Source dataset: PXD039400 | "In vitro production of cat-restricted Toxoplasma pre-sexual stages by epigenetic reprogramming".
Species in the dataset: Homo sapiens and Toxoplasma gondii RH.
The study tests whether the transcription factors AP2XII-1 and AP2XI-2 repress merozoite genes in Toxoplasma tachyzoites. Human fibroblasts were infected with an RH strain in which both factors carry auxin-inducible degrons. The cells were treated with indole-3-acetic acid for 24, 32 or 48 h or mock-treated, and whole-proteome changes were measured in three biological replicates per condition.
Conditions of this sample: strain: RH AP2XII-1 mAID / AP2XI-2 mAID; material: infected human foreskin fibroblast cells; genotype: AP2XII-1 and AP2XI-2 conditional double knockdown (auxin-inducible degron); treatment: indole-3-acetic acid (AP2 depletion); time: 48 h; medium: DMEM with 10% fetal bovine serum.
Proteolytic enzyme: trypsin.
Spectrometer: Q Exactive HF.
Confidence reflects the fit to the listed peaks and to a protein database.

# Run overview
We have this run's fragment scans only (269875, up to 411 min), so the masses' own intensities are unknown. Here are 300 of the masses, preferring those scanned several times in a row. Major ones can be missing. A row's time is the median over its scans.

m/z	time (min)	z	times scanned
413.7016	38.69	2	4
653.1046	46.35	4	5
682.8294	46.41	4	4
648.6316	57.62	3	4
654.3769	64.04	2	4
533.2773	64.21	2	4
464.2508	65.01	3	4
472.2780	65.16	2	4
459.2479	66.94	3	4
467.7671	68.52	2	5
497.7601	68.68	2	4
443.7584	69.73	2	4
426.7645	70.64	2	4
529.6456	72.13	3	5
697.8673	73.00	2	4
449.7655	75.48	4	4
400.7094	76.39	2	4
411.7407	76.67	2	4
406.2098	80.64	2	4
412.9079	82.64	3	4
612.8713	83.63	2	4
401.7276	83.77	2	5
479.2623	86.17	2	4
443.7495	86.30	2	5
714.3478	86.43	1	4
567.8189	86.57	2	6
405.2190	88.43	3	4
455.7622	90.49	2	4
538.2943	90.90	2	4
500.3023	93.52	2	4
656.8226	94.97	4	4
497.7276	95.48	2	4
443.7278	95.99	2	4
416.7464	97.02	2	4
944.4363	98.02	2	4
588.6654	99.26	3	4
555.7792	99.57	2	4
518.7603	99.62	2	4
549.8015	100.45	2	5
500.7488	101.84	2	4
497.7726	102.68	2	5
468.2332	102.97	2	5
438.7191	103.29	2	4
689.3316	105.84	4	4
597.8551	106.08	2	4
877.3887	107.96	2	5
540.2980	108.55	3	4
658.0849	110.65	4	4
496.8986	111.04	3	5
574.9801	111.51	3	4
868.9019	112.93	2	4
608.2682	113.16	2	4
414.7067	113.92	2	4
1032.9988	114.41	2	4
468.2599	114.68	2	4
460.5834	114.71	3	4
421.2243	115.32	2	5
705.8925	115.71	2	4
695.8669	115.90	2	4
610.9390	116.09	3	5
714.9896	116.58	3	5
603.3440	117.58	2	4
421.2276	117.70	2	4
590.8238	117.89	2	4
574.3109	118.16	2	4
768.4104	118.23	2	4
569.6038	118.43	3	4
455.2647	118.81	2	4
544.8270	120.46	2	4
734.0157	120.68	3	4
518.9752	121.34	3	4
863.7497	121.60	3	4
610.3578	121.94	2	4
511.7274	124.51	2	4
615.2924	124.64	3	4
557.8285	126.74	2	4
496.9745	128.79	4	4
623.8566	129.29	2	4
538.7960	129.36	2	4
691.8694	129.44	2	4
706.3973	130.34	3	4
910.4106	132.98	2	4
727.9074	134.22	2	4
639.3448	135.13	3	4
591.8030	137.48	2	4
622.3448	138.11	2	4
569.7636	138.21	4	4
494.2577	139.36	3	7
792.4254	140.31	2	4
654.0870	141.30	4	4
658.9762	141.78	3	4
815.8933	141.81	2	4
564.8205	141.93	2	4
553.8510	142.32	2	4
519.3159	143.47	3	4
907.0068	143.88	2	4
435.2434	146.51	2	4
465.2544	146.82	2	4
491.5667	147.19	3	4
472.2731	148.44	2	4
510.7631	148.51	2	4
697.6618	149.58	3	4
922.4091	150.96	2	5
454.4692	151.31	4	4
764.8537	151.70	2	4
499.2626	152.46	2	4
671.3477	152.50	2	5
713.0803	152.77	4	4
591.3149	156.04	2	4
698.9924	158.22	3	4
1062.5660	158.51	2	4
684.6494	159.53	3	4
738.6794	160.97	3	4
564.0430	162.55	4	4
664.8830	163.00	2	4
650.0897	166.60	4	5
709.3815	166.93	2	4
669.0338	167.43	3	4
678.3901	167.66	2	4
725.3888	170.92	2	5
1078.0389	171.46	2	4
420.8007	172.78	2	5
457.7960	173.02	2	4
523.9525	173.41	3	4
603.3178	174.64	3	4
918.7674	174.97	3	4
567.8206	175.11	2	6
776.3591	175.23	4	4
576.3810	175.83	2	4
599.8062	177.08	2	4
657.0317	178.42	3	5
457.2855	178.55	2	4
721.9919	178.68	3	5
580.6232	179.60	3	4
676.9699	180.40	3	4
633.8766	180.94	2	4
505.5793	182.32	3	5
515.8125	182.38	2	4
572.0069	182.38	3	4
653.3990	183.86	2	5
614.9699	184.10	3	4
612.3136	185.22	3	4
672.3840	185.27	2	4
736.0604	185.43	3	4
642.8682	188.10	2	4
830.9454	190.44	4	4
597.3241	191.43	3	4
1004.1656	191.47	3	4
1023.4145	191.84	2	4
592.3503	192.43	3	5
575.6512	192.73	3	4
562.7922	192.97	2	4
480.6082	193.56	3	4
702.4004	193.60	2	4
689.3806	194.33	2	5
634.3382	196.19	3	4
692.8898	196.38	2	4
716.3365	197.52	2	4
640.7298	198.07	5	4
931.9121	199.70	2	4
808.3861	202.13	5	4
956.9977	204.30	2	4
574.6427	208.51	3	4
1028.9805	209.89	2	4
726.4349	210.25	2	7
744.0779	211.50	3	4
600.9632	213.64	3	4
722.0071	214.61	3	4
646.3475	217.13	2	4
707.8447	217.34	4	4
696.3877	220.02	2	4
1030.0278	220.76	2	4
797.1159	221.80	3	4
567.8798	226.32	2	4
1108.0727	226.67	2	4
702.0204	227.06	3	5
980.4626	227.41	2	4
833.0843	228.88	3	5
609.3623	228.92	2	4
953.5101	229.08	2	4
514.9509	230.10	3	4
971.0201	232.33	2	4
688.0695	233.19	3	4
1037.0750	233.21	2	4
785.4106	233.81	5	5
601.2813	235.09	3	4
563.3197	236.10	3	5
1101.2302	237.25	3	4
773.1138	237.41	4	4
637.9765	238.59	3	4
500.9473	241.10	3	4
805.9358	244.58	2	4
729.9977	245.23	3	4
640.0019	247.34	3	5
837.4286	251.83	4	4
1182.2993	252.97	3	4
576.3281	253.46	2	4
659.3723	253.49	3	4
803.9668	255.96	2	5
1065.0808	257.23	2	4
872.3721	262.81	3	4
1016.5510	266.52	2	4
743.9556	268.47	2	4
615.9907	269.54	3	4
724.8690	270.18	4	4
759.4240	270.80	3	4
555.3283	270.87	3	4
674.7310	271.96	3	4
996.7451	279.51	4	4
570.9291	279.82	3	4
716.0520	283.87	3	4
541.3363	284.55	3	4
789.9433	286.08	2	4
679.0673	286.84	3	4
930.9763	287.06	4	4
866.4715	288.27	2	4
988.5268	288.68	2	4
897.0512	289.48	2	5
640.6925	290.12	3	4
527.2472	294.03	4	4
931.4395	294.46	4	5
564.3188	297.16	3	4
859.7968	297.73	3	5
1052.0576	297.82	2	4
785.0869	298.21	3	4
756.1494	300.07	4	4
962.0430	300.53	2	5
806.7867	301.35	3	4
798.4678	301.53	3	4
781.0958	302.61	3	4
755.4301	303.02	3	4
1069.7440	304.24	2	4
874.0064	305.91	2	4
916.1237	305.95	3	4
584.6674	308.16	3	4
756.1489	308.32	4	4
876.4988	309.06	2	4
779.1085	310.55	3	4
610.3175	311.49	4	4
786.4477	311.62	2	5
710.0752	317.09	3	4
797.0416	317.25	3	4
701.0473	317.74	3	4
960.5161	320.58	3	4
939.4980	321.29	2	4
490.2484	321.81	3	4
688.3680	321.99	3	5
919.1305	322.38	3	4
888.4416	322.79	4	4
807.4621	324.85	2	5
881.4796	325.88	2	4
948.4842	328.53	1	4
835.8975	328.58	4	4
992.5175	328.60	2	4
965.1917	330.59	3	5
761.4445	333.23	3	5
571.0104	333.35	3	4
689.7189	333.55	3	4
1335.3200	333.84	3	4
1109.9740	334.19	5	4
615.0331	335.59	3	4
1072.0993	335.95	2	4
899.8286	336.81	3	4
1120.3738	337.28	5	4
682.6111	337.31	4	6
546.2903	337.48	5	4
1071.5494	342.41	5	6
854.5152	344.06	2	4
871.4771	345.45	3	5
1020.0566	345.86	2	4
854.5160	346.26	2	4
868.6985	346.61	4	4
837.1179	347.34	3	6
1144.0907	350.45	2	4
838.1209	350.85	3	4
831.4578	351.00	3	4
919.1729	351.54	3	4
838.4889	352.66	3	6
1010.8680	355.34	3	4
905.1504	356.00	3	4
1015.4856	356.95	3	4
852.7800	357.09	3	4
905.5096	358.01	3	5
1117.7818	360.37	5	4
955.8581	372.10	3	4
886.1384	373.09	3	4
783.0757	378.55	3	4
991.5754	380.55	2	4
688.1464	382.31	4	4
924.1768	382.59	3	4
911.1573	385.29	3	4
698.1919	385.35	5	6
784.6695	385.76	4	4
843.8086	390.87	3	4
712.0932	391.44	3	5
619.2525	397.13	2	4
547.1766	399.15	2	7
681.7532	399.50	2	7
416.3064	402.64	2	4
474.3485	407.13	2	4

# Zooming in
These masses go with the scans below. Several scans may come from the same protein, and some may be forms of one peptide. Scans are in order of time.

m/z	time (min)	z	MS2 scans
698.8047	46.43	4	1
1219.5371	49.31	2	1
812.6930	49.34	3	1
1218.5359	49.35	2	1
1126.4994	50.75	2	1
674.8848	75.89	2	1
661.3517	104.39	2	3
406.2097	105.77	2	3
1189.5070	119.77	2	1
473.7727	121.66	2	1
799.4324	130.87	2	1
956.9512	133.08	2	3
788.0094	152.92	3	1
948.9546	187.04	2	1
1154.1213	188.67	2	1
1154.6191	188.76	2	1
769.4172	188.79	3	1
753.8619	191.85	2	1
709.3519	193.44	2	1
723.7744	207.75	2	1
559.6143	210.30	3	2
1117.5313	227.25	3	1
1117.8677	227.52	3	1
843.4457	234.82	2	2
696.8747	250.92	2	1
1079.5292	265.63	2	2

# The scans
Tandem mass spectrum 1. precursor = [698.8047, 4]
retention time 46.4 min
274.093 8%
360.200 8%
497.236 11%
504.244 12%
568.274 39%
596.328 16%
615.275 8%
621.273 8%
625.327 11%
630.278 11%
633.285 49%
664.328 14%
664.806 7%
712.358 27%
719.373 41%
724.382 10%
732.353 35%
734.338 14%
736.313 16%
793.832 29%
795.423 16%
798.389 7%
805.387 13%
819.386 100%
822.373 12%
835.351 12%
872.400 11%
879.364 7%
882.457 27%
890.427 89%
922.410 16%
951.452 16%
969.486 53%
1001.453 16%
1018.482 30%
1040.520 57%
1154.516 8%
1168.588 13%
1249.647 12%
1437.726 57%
Match: EDDKKPGDEASSPDDTSQASVEEEAR (very likely, 90%)
Protein: Putative clumping factor B (BN1205_066840, V4ZJN8, Toxoplasma gondii)
Assignments: y4 = 504.244; y5 = 633.285; y6 = 732.353; y7 = 819.386; y8 = 890.427; y9 = 1018.482; b12++ = 630.278; b14++ = 736.313; b15++ = 793.832; y5-H2O = 615.275; y9-NH3 = 1001.453; b12-H2O++ = 621.273; b16-H2O++ = 835.351; b17-NH3++ = 879.364

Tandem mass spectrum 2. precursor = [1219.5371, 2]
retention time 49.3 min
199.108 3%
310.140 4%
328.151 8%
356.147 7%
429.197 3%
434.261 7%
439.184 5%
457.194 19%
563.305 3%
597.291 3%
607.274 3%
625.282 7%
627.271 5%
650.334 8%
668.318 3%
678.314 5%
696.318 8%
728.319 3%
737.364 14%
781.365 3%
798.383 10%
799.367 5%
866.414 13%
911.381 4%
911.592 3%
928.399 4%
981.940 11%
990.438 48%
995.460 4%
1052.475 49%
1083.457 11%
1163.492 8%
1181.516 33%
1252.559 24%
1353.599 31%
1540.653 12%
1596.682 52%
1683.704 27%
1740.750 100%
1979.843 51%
Match: TPEEPAAGSGGETAEGEESSESLSK selected as M+2 (near certain, 99%)
Protein: Putative clumping factor B (BN1205_066840, V4ZJN8, Toxoplasma gondii)
Assignments: y4 = 434.261; y5 = 563.305; y6 = 650.334; y7 = 737.364; y8 = 866.414; y9 = 995.460; y10 = 1052.475; y11 = 1181.516; y12 = 1252.559; y13 = 1353.599; y16 = 1596.682; y17 = 1683.704; y18 = 1740.750; y21 = 1979.843; y21++ = 990.438; b2 = 199.108; b3 = 328.151; b4 = 457.194; b6 = 625.282; b7 = 696.318; b12 = 1083.457; y11-H2O = 1163.492; y21-NH3++ = 981.940; b3-H2O = 310.140; b4-H2O = 439.184; b6-H2O = 607.274; b7-H2O = 678.314; a4 = 429.197; a6 = 597.291; int. PEE = 356.147

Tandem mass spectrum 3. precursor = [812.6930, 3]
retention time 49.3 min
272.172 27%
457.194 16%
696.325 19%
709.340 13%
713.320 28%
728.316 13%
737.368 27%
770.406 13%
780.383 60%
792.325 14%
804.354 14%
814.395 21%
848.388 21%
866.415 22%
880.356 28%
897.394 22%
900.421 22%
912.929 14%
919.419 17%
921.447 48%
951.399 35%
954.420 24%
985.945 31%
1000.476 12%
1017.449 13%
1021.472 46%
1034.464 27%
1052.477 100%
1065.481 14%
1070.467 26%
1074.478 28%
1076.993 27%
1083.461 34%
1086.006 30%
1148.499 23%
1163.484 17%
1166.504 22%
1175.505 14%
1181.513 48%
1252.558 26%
Match: TPEEPAAGSGGETAEGEESSESLSK (very likely, 90%)
Protein: Putative clumping factor B (BN1205_066840, V4ZJN8, Toxoplasma gondii)
Assignments: y7 = 737.368; y8 = 866.415; y10 = 1052.477; y11 = 1181.513; y12 = 1252.558; b4 = 457.194; b7 = 696.325; b10 = 897.394; b11 = 954.420; b12 = 1083.461; y10-H2O = 1034.464; b13-H2O = 1166.504

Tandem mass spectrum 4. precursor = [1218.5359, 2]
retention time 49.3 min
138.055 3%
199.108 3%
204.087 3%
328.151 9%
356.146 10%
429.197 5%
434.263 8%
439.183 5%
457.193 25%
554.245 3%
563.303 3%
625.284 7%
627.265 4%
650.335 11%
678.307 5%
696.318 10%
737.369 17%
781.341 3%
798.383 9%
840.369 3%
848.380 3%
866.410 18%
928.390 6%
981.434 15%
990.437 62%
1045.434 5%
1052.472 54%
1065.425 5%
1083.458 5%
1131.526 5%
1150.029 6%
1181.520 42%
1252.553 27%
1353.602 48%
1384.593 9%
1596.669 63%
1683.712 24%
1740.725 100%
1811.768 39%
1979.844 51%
The same neutral mass as scan 3, at another charge and at about the same time. Shared peaks include scan 3's b4, b7, b12, y7, y8, y10, y11 and y12.
Match: TPEEPAAGSGGETAEGEESSESLSK (near certain, 99%)
Protein: Putative clumping factor B (BN1205_066840, V4ZJN8, Toxoplasma gondii)
Assignments: y4 = 434.263; y5 = 563.303; y6 = 650.335; y7 = 737.369; y8 = 866.410; y10 = 1052.472; y11 = 1181.520; y12 = 1252.553; y13 = 1353.602; y16 = 1596.669; y17 = 1683.712; y18 = 1740.725; y19 = 1811.768; y21 = 1979.844; y21++ = 990.437; b2 = 199.108; b3 = 328.151; b4 = 457.193; b5 = 554.245; b6 = 625.284; b7 = 696.318; b9 = 840.369; b12 = 1083.458; b15 = 1384.593; y21-H2O++ = 981.434; b4-H2O = 439.183; b7-H2O = 678.307; a4 = 429.197; int. PEE = 356.146

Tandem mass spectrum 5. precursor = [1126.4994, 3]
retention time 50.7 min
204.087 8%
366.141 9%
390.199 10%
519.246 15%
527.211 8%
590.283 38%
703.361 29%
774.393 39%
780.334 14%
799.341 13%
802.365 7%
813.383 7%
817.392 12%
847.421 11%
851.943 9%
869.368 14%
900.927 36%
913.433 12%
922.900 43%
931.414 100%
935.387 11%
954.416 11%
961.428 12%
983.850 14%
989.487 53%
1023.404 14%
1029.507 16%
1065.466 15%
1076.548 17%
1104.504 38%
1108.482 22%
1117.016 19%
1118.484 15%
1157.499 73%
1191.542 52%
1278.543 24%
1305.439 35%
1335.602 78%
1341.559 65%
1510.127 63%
Match: ATPSPAEEEEKETNPGDEQGSSDSQALAENEK selected as M+3 (likely, 70%) / ATPSPAEEEEKETN(deam)PGDEQGSSDSQALAENEK selected as M+2 (long shot, 15%)
The extra dalton could be deamidation or an isotope peak.
Protein: Putative clumping factor B (BN1205_066840, V4ZJN8, Toxoplasma gondii)
Assignments (best match): y3 = 390.199; y4 = 519.246; y5 = 590.283; y6 = 703.361; y7 = 774.393; y9 = 989.487; y10 = 1104.504; y11 = 1191.542; y13 = 1335.602; y18++ = 931.414; y18-NH3++ = 922.900; int. PGDEQ = 527.211

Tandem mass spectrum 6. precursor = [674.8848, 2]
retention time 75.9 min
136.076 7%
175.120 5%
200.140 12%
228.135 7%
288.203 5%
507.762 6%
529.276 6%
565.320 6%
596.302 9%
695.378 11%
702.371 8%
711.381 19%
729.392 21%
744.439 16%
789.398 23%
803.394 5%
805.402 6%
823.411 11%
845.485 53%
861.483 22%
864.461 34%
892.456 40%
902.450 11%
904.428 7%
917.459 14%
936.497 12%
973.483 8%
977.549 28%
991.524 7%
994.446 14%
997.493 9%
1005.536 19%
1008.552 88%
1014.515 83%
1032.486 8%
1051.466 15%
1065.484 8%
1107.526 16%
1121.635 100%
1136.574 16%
Match: NILYTAEQLKR (near certain, 98%)
Protein: IMC sub-compartment protein ISP2 (BN1205_041760, B9Q3R2, Toxoplasma gondii)
Assignments: y1 = 175.120; y6 = 744.439; y7 = 845.485; y8 = 1008.552; y9 = 1121.635; b2 = 228.135; y8-NH3 = 991.524; a2 = 200.140; imm. Y = 136.076
Another precursor seems to contribute: RGDVTLSYLPQSHVYQR (3+), giving b5 = 529.276; y5 = 702.371; b7 = 729.392; y6 = 789.398; b8 = 892.456; y7 = 917.459; b9 = 1005.536; y8 = 1014.515

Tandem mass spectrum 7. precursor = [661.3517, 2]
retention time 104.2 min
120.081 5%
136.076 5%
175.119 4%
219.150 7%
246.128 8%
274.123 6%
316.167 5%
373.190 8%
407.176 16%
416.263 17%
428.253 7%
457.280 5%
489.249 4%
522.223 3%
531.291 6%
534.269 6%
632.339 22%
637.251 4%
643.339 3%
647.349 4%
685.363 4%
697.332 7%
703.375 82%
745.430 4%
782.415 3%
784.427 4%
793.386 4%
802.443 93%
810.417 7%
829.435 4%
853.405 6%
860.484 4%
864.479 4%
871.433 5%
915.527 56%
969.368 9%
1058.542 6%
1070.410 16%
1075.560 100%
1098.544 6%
Match: FVC(cam)LVATDVAAR (near certain, 99%)
Protein: DEAD/DEAH box helicase domain-containing protein (TGRH88_049150, A0A7J6JWN6, Toxoplasma gondii)
Assignments: y1 = 175.119; y4 = 416.263; y5 = 531.291; y6 = 632.339; y7 = 703.375; y8 = 802.443; y9 = 915.527; y10 = 1075.560; b3 = 407.176; y7-H2O = 685.363; y8-H2O = 784.427; b10-H2O = 1058.542; a2 = 219.150; int. C(cam)L-CO = 246.128; int. C(cam)L = 274.123; int. VC(cam)L = 373.190; imm. F = 120.081

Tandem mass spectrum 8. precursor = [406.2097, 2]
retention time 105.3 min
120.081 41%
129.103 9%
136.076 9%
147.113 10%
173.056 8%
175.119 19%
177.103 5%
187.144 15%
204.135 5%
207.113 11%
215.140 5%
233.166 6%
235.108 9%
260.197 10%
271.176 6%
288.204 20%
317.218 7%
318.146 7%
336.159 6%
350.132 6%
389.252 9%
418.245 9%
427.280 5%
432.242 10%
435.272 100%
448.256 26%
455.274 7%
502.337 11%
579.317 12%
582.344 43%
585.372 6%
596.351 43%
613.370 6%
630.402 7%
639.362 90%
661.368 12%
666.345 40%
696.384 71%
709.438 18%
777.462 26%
Match: DGGFLFR (likely, 80%) / DGGFFLR (long shot, 15%)
The peaks leave doubt about the order of one residue pair.
Protein: DEAD/DEAH box helicase domain-containing protein (TGRH88_049150, A0A7J6JWN6, Toxoplasma gondii), if the peptide is right
Assignments (best match): y1 = 175.119; y3 = 435.272; y4 = 582.344; y5 = 639.362; y6 = 696.384; b2 = 173.056; y3-NH3 = 418.245; imm. F = 120.081

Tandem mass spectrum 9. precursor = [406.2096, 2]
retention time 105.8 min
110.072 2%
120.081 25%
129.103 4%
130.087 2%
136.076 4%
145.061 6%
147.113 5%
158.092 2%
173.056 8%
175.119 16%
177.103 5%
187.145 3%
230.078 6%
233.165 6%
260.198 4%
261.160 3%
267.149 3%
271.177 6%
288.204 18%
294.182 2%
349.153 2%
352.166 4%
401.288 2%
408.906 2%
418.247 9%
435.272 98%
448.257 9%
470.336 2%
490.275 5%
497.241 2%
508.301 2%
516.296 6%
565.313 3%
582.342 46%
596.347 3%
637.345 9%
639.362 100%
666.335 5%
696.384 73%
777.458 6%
Match: DGGFLFR (toss-up, 50%) / DGGFFLR (toss-up, 50%)
The peaks leave doubt about the order of one residue pair.
Protein: DEAD/DEAH box helicase domain-containing protein (TGRH88_049150, A0A7J6JWN6, Toxoplasma gondii), if the peptide is right
Assignments (best match): y1 = 175.119; y3 = 435.272; y4 = 582.342; y5 = 639.362; y6 = 696.384; b2 = 173.056; b3 = 230.078; y1-NH3 = 158.092; y3-NH3 = 418.247; y4-NH3 = 565.313; a2 = 145.061; int. FL-CO = 233.165; int. FL = 261.160; imm. F = 120.081

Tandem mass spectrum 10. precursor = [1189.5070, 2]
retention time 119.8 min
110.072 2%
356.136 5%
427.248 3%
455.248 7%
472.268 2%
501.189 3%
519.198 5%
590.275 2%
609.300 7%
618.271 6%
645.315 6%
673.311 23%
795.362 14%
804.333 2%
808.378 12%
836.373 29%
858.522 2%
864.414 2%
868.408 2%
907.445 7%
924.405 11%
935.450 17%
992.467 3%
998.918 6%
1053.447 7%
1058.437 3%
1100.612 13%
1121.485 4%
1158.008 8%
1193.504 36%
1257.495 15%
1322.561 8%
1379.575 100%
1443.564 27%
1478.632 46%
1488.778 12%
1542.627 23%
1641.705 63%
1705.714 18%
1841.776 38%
Match: AFVHW(diox)YVGEGM(ox)EEGEFSEAR (very likely, 90%)
Protein: Tubulin alpha-1A chain (TUBA1A, Q71U36, Homo sapiens) (or a close relative)
Assignments: y5 = 609.300; y7 = 795.362; y8 = 924.405; y9 = 1053.447; y11 = 1257.495; y13 = 1443.564; y14 = 1542.627; y15 = 1705.714; b4 = 455.248; b5 = 673.311; b6 = 836.373; b7 = 935.450; b8 = 992.467; b9 = 1121.485; y11-CH4SO = 1193.504; y13-CH4SO = 1379.575; y14-CH4SO = 1478.632; y15-CH4SO = 1641.705; a4 = 427.248; a5 = 645.315; a6 = 808.378; a7 = 907.445; int. HW(diox)Y = 519.198; int. VHW(diox)Y = 618.271; imm. H = 110.072

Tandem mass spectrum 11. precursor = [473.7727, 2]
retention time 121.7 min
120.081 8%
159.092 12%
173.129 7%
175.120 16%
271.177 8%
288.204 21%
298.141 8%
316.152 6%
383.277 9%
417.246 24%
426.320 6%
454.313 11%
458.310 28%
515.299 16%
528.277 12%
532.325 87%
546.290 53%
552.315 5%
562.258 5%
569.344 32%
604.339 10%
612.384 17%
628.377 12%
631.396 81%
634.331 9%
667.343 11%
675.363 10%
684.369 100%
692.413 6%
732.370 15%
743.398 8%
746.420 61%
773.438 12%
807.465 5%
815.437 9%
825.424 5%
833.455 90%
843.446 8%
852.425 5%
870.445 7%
Match: LSDVPFLR (near certain, 99%)
Protein: DEAD/DEAH box helicase domain-containing protein (TGRH88_049150, A0A7J6JWN6, Toxoplasma gondii)
Assignments: y1 = 175.120; y2 = 288.204; y4 = 532.325; y5 = 631.396; y6 = 746.420; y7 = 833.455; b3 = 316.152; y2-NH3 = 271.177; y4-NH3 = 515.299; y7-H2O = 815.437; b3-H2O = 298.141; a2 = 173.129; imm. F = 120.081
Another precursor seems to contribute: RLLADDWEELR (3+), giving b3 = 383.277; y3 = 417.246; b4 = 454.313; y4 = 546.290; b5 = 569.344; b6 = 684.369; y5 = 732.370; b7 = 870.445

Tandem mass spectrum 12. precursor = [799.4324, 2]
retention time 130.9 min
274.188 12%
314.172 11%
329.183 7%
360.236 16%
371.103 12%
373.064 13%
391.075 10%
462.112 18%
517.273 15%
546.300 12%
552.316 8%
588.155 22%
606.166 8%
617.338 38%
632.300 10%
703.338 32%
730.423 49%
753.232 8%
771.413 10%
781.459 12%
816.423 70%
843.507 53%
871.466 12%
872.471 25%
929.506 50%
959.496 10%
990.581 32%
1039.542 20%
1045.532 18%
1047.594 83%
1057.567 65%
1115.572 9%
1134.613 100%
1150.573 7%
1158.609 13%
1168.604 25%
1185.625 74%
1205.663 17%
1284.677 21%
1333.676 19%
Match: LAEVQQILADQDVR (near certain, 99%)
Protein: Inosine triphosphate pyrophosphatase (TGRH88_036720, A0A7J6K656, Toxoplasma gondii)
Assignments: y2 = 274.188; y4 = 517.273; y5 = 632.300; y6 = 703.338; y7 = 816.423; y8 = 929.506; y9 = 1057.567; y10 = 1185.625; b3 = 314.172; y10-NH3 = 1168.604

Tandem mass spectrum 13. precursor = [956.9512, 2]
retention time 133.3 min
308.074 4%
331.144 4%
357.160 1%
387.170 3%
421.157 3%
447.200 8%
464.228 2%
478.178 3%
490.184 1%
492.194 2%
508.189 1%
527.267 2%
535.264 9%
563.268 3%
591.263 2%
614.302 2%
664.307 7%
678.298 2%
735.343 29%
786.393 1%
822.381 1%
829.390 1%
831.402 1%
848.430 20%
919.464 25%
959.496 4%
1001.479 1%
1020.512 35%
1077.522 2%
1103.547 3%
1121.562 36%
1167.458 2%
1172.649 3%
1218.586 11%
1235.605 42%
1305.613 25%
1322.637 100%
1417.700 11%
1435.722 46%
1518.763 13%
Match: AVC(cam)M(ox)LSNTTAIAEAW(diox)AR (very likely, 85%)
Protein: Tubulin alpha-1A chain (TUBA1A, Q71U36, Homo sapiens) (or a close relative)
Assignments: y3 = 464.228; y4 = 535.264; y5 = 664.307; y6 = 735.343; y7 = 848.430; y8 = 919.464; y9 = 1020.512; y10 = 1121.562; y11 = 1235.605; y12 = 1322.637; y13 = 1435.722; b3 = 331.144; b4 = 478.178; b5 = 591.263; b6 = 678.298; y3-NH3 = 447.200; y7-NH3 = 831.402; y10-H2O = 1103.547; y11-NH3 = 1218.586; y12-NH3 = 1305.613; y13-H2O = 1417.700; y14-CH4SO = 1518.763; b5-CH4SO = 527.267; b6-CH4SO = 614.302; b8-CH4SO = 829.390; b10-CH4SO = 1001.479; a5 = 563.268; int. C(cam)M(ox) = 308.074; int. C(cam)M(ox)L = 421.157; int. C(cam)M(ox)LS = 508.189

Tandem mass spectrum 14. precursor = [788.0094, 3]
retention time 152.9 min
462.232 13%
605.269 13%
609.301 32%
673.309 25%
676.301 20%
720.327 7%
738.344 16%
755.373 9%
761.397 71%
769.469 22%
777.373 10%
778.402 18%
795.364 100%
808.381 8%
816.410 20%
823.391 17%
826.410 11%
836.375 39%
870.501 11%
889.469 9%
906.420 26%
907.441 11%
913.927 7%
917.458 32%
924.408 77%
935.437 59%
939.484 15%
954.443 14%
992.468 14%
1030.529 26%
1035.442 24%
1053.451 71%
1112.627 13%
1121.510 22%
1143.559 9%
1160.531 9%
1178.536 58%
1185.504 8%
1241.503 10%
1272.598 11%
Relative to scan 10, this peptide measures about 15.99 Da lighter. The peaks in common include scan 10's b5, b6, b7, b8, y5, y7, y8 and y9. Shifted by that mass: that scan's y11 to 1241.503.
Match: AFVHW(diox)YVGEGMEEGEFSEAR (very likely, 85%)
Protein: Tubulin alpha-1A chain (TUBA1A, Q71U36, Homo sapiens) (or a close relative)
Assignments: y4 = 462.232; y5 = 609.301; y6 = 738.344; y7 = 795.364; y8 = 924.408; y9 = 1053.451; y11 = 1241.503; b5 = 673.309; b6 = 836.375; b7 = 935.437; b8 = 992.468; b9 = 1121.510; b10 = 1178.536; y6-H2O = 720.327; y9-H2O = 1035.442; b10-H2O = 1160.531; a6 = 808.381

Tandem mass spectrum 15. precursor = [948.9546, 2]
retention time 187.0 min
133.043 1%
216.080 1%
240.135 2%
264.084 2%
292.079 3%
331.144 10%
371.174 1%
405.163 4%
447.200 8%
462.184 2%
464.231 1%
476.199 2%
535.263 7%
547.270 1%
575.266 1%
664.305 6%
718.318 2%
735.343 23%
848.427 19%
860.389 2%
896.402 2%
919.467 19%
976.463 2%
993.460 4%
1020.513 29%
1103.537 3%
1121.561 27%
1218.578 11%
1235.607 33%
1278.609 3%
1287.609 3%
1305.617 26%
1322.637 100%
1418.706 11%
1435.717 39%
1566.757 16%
Compared with scan 13, this peptide measures about 15.99 Da lighter. Recurring here: scan 13's y6, y7, y8, y9, y10, y11, y12 and y13. Shifted by that mass: that scan's b4 to 462.184, b5 to 575.266.
Match: AVC(cam)MLSNTTAIAEAW(diox)AR (very likely, 85%)
Protein: Tubulin alpha-1A chain (TUBA1A, Q71U36, Homo sapiens) (or a close relative)
Assignments: y3 = 464.231; y4 = 535.263; y5 = 664.305; y6 = 735.343; y7 = 848.427; y8 = 919.467; y9 = 1020.513; y10 = 1121.561; y11 = 1235.607; y12 = 1322.637; y13 = 1435.717; y14 = 1566.757; b3 = 331.144; b4 = 462.184; b5 = 575.266; y3-NH3 = 447.200; y6-NH3 = 718.318; y11-NH3 = 1218.578; y12-NH3 = 1305.617; a5 = 547.270; int. C(cam)M-CO = 264.084; int. C(cam)M = 292.079; int. C(cam)ML = 405.163; imm. C(cam) = 133.043

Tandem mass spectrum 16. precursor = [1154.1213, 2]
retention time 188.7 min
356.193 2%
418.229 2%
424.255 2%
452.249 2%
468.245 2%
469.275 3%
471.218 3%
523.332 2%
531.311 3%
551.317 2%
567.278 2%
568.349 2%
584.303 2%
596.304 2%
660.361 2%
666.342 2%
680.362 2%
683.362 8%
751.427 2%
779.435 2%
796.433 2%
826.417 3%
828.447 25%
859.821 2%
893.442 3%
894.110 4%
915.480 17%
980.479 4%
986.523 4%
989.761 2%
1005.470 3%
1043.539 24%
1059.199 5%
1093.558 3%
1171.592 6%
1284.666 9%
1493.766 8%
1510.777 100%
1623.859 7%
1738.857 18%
Match: LVAANVDLPELQGASPAEIAEAK selected as M+1 (near certain, 99%)
Protein: Inosine triphosphate pyrophosphatase (TGRH88_036720, A0A7J6K656, Toxoplasma gondii)
Assignments: y4 = 418.229; y5 = 531.311; y6 = 660.361; y8 = 828.447; y9 = 915.480; y10 = 986.523; y11 = 1043.539; y12 = 1171.592; y13 = 1284.666; y15 = 1510.777; y16 = 1623.859; y17 = 1738.857; b5 = 469.275; b6 = 568.349; b7 = 683.362; y15-NH3 = 1493.766; b5-NH3 = 452.249; b6-NH3 = 551.317; b7-NH3 = 666.342; b8-NH3 = 779.435; int. VAAN = 356.193; int. PELQ = 468.245; int. PELQGA = 596.304

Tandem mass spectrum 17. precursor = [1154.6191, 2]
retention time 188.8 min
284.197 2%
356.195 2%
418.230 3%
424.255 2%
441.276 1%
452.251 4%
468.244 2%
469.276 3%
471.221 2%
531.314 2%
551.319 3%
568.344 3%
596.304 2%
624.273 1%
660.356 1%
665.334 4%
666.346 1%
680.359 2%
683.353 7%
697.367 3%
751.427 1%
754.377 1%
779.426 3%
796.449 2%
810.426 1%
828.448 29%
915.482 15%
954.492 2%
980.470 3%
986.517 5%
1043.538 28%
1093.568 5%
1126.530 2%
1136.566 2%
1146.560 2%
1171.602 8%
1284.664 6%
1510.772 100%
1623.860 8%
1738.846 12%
Match: LVAANVDLPELQGASPAEIAEAK selected as M+2 (near certain, 99%)
Protein: Inosine triphosphate pyrophosphatase (TGRH88_036720, A0A7J6K656, Toxoplasma gondii)
Assignments: y4 = 418.230; y5 = 531.314; y6 = 660.356; y8 = 828.448; y9 = 915.482; y10 = 986.517; y11 = 1043.538; y12 = 1171.602; y15 = 1510.772; y16 = 1623.860; b3 = 284.197; b5 = 469.276; b6 = 568.344; b8 = 796.449; b5-NH3 = 452.251; b6-NH3 = 551.319; b7-NH3 = 666.346; b8-NH3 = 779.426; int. VAAN = 356.195; int. PELQ = 468.244; int. PELQGA = 596.304

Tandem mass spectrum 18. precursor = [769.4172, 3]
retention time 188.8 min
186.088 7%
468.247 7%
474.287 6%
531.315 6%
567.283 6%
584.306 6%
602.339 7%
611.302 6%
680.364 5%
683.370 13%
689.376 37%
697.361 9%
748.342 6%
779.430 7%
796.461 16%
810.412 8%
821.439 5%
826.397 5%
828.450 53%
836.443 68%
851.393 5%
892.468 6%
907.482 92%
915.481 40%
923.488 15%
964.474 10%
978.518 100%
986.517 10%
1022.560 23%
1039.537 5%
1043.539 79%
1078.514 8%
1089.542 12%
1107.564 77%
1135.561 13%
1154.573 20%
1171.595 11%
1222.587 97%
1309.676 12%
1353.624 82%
Match: LVAANVDLPELQGASPAEIAEAK (very likely, 90%)
Protein: Inosine triphosphate pyrophosphatase (TGRH88_036720, A0A7J6K656, Toxoplasma gondii)
Assignments: y5 = 531.315; y8 = 828.450; y9 = 915.481; y10 = 986.517; y11 = 1043.539; y12 = 1171.595; b7 = 683.370; b8 = 796.461; b10 = 1022.560; y12-NH3 = 1154.573; b8-NH3 = 779.430; int. PELQ = 468.247; int. PAEIAE = 611.302
Another precursor seems to contribute: GQMDEAAFSQWLR (2+), giving b2 = 186.088; y3 = 474.287; y4 = 602.339; y5 = 689.376; y6 = 836.443; y7 = 907.482; y8 = 978.518; y9 = 1107.564; y10 = 1222.587; y11 = 1353.624

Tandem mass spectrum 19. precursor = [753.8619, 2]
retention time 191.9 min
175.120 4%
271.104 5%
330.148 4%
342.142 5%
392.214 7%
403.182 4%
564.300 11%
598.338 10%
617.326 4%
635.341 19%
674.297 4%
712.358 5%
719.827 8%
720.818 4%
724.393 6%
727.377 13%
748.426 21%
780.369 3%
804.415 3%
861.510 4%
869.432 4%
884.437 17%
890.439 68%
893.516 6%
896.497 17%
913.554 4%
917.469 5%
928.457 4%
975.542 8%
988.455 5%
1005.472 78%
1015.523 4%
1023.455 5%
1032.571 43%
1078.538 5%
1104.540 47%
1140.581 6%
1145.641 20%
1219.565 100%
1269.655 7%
Match: SSIDVDYEYFLR (near certain, 99%)
Protein: Putative clumping factor B (BN1205_066840, V4ZJN8, Toxoplasma gondii)
Assignments: y1 = 175.120; y4 = 598.338; y5 = 727.377; y6 = 890.439; y7 = 1005.472; y8 = 1104.540; y9 = 1219.565; b4 = 403.182; y7-NH3 = 988.455
Another precursor seems to contribute: SNSALGNLIATATGSK (2+), giving y4 = 392.214; y6 = 564.300; y7 = 635.341; y8 = 748.426; y9 = 861.510; y11 = 1032.571

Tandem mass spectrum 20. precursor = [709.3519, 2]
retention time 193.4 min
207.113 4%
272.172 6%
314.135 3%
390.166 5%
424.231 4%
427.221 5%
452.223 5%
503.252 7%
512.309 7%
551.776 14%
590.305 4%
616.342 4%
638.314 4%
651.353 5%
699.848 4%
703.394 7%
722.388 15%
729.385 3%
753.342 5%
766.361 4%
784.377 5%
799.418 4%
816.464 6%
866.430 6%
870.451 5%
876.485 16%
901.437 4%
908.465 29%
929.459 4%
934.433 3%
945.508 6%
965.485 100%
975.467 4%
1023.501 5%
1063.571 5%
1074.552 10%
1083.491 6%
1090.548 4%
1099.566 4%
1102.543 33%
Match: EDVEEILQWTR (very likely, 90%)
Protein: DEAD/DEAH box helicase domain-containing protein (TGRH88_049150, A0A7J6JWN6, Toxoplasma gondii)
Assignments: y4 = 590.305; y5 = 703.394; y6 = 816.464; y7 = 945.508; y8 = 1074.552

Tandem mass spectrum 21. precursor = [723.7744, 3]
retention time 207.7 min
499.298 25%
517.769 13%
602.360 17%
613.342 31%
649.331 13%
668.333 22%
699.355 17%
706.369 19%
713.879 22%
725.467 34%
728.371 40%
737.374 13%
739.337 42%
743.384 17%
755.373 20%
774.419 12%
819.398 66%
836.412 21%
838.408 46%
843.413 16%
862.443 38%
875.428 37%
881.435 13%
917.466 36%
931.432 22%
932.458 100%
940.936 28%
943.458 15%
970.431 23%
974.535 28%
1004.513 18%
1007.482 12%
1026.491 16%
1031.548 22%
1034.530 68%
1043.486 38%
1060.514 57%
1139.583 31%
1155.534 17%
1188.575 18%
Match: no confident match
Several fragments fit a peptide of similar m/z: GYAVNVFDIQQGFDNPQVR (3+), giving y4 = 499.298; y5 = 613.342; y6 = 728.371; y8 = 932.458; y9 = 1060.514; y10 = 1188.575

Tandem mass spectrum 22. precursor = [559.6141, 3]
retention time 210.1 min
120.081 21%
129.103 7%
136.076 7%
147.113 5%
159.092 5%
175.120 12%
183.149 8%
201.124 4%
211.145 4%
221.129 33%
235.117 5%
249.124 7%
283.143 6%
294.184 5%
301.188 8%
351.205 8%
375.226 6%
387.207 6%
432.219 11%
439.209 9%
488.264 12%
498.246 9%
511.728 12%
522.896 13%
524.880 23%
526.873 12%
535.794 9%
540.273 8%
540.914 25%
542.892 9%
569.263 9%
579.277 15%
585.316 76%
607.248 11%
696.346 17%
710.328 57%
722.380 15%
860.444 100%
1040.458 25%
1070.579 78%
Match: TFGWDPIFQPHGFK (near certain, 99%)
Protein: Inosine triphosphate pyrophosphatase (TGRH88_036720, A0A7J6K656, Toxoplasma gondii)
Assignments: y1 = 147.113; y2 = 294.184; y3 = 351.205; y4 = 488.264; y5 = 585.316; y7 = 860.444; y9 = 1070.579; y9++ = 535.794; b2 = 249.124; b5 = 607.248; y1-H2O = 129.103; y6-NH3 = 696.346; a2 = 221.129; int. PI-CO = 183.149; int. PI = 211.145; int. PH = 235.117; int. PHGF = 439.209; imm. F = 120.081; imm. W = 159.092

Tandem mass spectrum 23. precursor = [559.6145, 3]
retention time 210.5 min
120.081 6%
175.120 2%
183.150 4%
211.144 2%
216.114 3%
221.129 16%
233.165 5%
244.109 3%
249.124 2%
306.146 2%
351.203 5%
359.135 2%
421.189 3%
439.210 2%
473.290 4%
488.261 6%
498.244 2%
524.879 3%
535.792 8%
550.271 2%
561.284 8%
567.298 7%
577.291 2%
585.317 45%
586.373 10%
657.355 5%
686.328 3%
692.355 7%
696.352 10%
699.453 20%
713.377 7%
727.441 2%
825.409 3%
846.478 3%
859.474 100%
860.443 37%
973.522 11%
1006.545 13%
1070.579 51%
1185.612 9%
Same precursor as scan 22 and at about the same time. The peaks in common include scan 22's b2, y3, y4, y5, y7, y9 and y9++.
Match: TFGWDPIFQPHGFK (near certain, 99%)
Protein: Inosine triphosphate pyrophosphatase (TGRH88_036720, A0A7J6K656, Toxoplasma gondii)
Assignments: y3 = 351.203; y4 = 488.261; y5 = 585.317; y6 = 713.377; y7 = 860.443; y8 = 973.522; y9 = 1070.579; y9++ = 535.792; y10 = 1185.612; b2 = 249.124; b3 = 306.146; y6-NH3 = 696.352; a2 = 221.129; int. PI-CO = 183.150; int. PI = 211.144; int. GW-CO = 216.114; int. GW = 244.109; int. GWD = 359.135; int. PHGF = 439.210; imm. F = 120.081

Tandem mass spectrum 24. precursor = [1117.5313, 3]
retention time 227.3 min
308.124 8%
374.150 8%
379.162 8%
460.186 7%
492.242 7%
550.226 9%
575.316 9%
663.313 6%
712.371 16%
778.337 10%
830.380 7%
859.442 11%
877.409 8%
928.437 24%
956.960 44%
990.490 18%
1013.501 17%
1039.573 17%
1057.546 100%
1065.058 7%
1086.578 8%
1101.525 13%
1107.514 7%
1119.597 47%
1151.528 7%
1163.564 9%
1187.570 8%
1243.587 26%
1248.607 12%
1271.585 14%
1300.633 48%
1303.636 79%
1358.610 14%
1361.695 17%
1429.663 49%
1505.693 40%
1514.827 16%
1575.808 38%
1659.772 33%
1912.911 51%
Match: SGYALC(cam)TLC(cam)VAEIGPVTEEGGEPTFHTLEGR (very likely, 90%)
Protein: Inosine triphosphate pyrophosphatase (TGRH88_036720, A0A7J6K656, Toxoplasma gondii)
Assignments: y5 = 575.316; y6 = 712.371; y7 = 859.442; y9 = 1057.546; y11 = 1243.587; y12 = 1300.633; y13 = 1429.663; y15 = 1659.772; y15++ = 830.380; y17++ = 928.437; y18 = 1912.911; y18++ = 956.960; y19++ = 1013.501; b3 = 308.124; b4 = 379.162; b5 = 492.242; b10-H2O = 1107.514; int. C(cam)VAE = 460.186

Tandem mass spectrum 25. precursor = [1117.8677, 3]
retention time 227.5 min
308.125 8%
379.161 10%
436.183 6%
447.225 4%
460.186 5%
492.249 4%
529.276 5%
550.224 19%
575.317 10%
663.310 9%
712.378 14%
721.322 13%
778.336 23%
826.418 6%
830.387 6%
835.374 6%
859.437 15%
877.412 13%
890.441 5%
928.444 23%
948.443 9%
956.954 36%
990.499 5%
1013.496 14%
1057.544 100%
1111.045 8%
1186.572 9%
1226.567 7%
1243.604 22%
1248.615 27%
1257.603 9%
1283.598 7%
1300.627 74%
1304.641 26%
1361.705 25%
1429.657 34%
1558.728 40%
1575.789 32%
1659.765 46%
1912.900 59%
Match: SGYALC(cam)TLC(cam)VAEIGPVTEEGGEPTFHTLEGR selected as M+1 (near certain, 99%)
Protein: Inosine triphosphate pyrophosphatase (TGRH88_036720, A0A7J6K656, Toxoplasma gondii)
Assignments: y5 = 575.317; y6 = 712.378; y7 = 859.437; y9 = 1057.544; y9++ = 529.276; y10 = 1186.572; y11 = 1243.604; y12 = 1300.627; y13 = 1429.657; y14 = 1558.728; y15 = 1659.765; y15++ = 830.387; y17++ = 928.444; y18 = 1912.900; y18++ = 956.954; y19++ = 1013.496; b3 = 308.125; b4 = 379.161; b5 = 492.249; y11-NH3 = 1226.567; y12-NH3 = 1283.598; y18-NH3++ = 948.443; int. C(cam)VAE = 460.186

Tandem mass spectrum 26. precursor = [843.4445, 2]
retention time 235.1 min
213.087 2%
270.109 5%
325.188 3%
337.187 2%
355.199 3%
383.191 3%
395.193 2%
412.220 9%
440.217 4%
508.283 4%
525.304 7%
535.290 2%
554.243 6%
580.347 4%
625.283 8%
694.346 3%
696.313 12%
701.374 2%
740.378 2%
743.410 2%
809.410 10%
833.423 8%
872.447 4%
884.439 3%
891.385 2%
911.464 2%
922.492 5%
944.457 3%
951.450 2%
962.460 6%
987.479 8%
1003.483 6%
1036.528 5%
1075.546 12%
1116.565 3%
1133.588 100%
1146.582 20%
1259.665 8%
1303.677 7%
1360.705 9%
Match: LGPDGLPNLLAAYEDK (near certain, 99%)
Protein: Inosine triphosphate pyrophosphatase (TGRH88_036720, A0A7J6K656, Toxoplasma gondii)
Assignments: y4 = 554.243; y5 = 625.283; y6 = 696.313; y7 = 809.410; y8 = 922.492; y9 = 1036.528; y10 = 1133.588; y12 = 1303.677; b4 = 383.191; b5 = 440.217; y10-NH3 = 1116.565; b6-H2O = 535.290; a4 = 355.199; a5 = 412.220; int. PD = 213.087; int. GPD = 270.109; int. LPN = 325.188; int. PNLLAA = 580.347

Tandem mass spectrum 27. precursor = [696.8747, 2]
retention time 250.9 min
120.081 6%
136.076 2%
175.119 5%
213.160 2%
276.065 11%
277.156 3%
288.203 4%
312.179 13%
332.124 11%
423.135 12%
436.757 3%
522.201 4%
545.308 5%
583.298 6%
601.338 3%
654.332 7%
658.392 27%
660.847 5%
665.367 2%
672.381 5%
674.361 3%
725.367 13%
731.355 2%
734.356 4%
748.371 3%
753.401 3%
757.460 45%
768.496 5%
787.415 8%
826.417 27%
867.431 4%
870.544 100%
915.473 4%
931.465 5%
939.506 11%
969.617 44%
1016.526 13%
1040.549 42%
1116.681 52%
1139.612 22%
Match: DC(cam)FVLVLQELR selected as M+1 (near certain, 99%)
Protein: IMC sub-compartment protein ISP2 (BN1205_041760, B9Q3R2, Toxoplasma gondii)
Assignments: y1 = 175.119; y2 = 288.203; y4 = 545.308; y5 = 658.392; y6 = 757.460; y7 = 870.544; y8 = 969.617; y9 = 1116.681; b2 = 276.065; b3 = 423.135; b4 = 522.201; b6 = 734.356; int. VL = 213.160; imm. F = 120.081

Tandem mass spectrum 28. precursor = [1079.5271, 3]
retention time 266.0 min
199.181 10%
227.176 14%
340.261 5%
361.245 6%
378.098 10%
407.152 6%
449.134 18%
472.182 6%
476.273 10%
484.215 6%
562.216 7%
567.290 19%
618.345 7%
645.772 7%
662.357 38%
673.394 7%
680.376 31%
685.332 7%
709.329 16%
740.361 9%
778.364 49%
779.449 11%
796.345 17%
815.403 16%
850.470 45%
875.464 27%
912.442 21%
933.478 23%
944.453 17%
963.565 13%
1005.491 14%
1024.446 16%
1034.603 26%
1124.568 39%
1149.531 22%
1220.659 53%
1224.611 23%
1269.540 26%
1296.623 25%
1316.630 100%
Match: no peptide assigned

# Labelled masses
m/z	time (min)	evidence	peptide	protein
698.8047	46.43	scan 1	EDDKKPGDEASSPDDTSQASVEEEAR	Putative clumping factor B (V4ZJN8)
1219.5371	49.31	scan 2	TPEEPAAGSGGETAEGEESSESLSK selected as M+2	Putative clumping factor B (V4ZJN8)
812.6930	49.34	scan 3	TPEEPAAGSGGETAEGEESSESLSK	Putative clumping factor B (V4ZJN8)
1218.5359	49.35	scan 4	TPEEPAAGSGGETAEGEESSESLSK	Putative clumping factor B (V4ZJN8)
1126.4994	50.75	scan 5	ATPSPAEEEEKETNPGDEQGSSDSQALAENEK selected as M+3 (uncertain)	Putative clumping factor B (V4ZJN8)
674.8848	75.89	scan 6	NILYTAEQLKR	IMC sub-compartment protein ISP2 (B9Q3R2)
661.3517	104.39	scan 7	FVC(cam)LVATDVAAR	DEAD/DEAH box helicase domain-containing protein (A0A7J6JWN6)
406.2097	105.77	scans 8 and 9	DGGFLFR (uncertain)	DEAD/DEAH box helicase domain-containing protein (A0A7J6JWN6), if the peptide is right
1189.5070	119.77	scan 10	AFVHW(diox)YVGEGM(ox)EEGEFSEAR	TUBA1A (or a close relative)
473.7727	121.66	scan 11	LSDVPFLR	DEAD/DEAH box helicase domain-containing protein (A0A7J6JWN6)
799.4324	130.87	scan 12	LAEVQQILADQDVR	Inosine triphosphate pyrophosphatase (A0A7J6K656)
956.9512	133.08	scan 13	AVC(cam)M(ox)LSNTTAIAEAW(diox)AR	TUBA1A (or a close relative)
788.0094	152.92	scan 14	AFVHW(diox)YVGEGMEEGEFSEAR	TUBA1A (or a close relative)
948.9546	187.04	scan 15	AVC(cam)MLSNTTAIAEAW(diox)AR	TUBA1A (or a close relative)
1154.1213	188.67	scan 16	LVAANVDLPELQGASPAEIAEAK selected as M+1	Inosine triphosphate pyrophosphatase (A0A7J6K656)
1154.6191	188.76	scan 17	LVAANVDLPELQGASPAEIAEAK selected as M+2	Inosine triphosphate pyrophosphatase (A0A7J6K656)
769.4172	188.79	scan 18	LVAANVDLPELQGASPAEIAEAK	Inosine triphosphate pyrophosphatase (A0A7J6K656)
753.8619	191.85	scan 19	SSIDVDYEYFLR	Putative clumping factor B (V4ZJN8)
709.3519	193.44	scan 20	EDVEEILQWTR	DEAD/DEAH box helicase domain-containing protein (A0A7J6JWN6)
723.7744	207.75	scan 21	unassigned	-
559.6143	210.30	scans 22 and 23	TFGWDPIFQPHGFK	Inosine triphosphate pyrophosphatase (A0A7J6K656)
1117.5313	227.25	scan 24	SGYALC(cam)TLC(cam)VAEIGPVTEEGGEPTFHTLEGR	Inosine triphosphate pyrophosphatase (A0A7J6K656)
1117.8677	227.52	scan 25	SGYALC(cam)TLC(cam)VAEIGPVTEEGGEPTFHTLEGR selected as M+1	Inosine triphosphate pyrophosphatase (A0A7J6K656)
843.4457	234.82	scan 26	LGPDGLPNLLAAYEDK	Inosine triphosphate pyrophosphatase (A0A7J6K656)
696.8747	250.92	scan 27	DC(cam)FVLVLQELR selected as M+1	IMC sub-compartment protein ISP2 (B9Q3R2)
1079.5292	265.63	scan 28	unassigned	-

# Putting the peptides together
- Scans 1, 2, 3, 4, 5 and 19: 4 peptides of Putative clumping factor B (BN1205_066840, V4ZJN8, Toxoplasma gondii). These scans cover residues 423-454, 708-733, 757-781 and 983-994 of its 1057 residues.
- Scans 6 and 27: 2 peptides of IMC sub-compartment protein ISP2 (BN1205_041760, B9Q3R2, Toxoplasma gondii). These scans cover residues 94-104 and 140-150 of its 160 residues.
- Scans 7, 11 and 20: 3 peptides of DEAD/DEAH box helicase domain-containing protein (TGRH88_049150, A0A7J6JWN6, Toxoplasma gondii). These scans cover residues 282-292, 435-446 and 490-497 of its 834 residues. Scans 8 and 9 may belong here too.
- Scans 10, 13, 14 and 15: 2 peptides of Tubulin alpha-1A chain (TUBA1A, Q71U36, Homo sapiens). These scans cover residues 374-390 and 403-422 of its 451 residues. Each could also come from a close relative.
- Scans 12, 16, 17, 18, 22, 23, 24, 25 and 26: 5 peptides of Inosine triphosphate pyrophosphatase (TGRH88_036720, A0A7J6K656, Toxoplasma gondii). These scans cover residues 31-67, 115-161 and 175-188 of its 222 residues.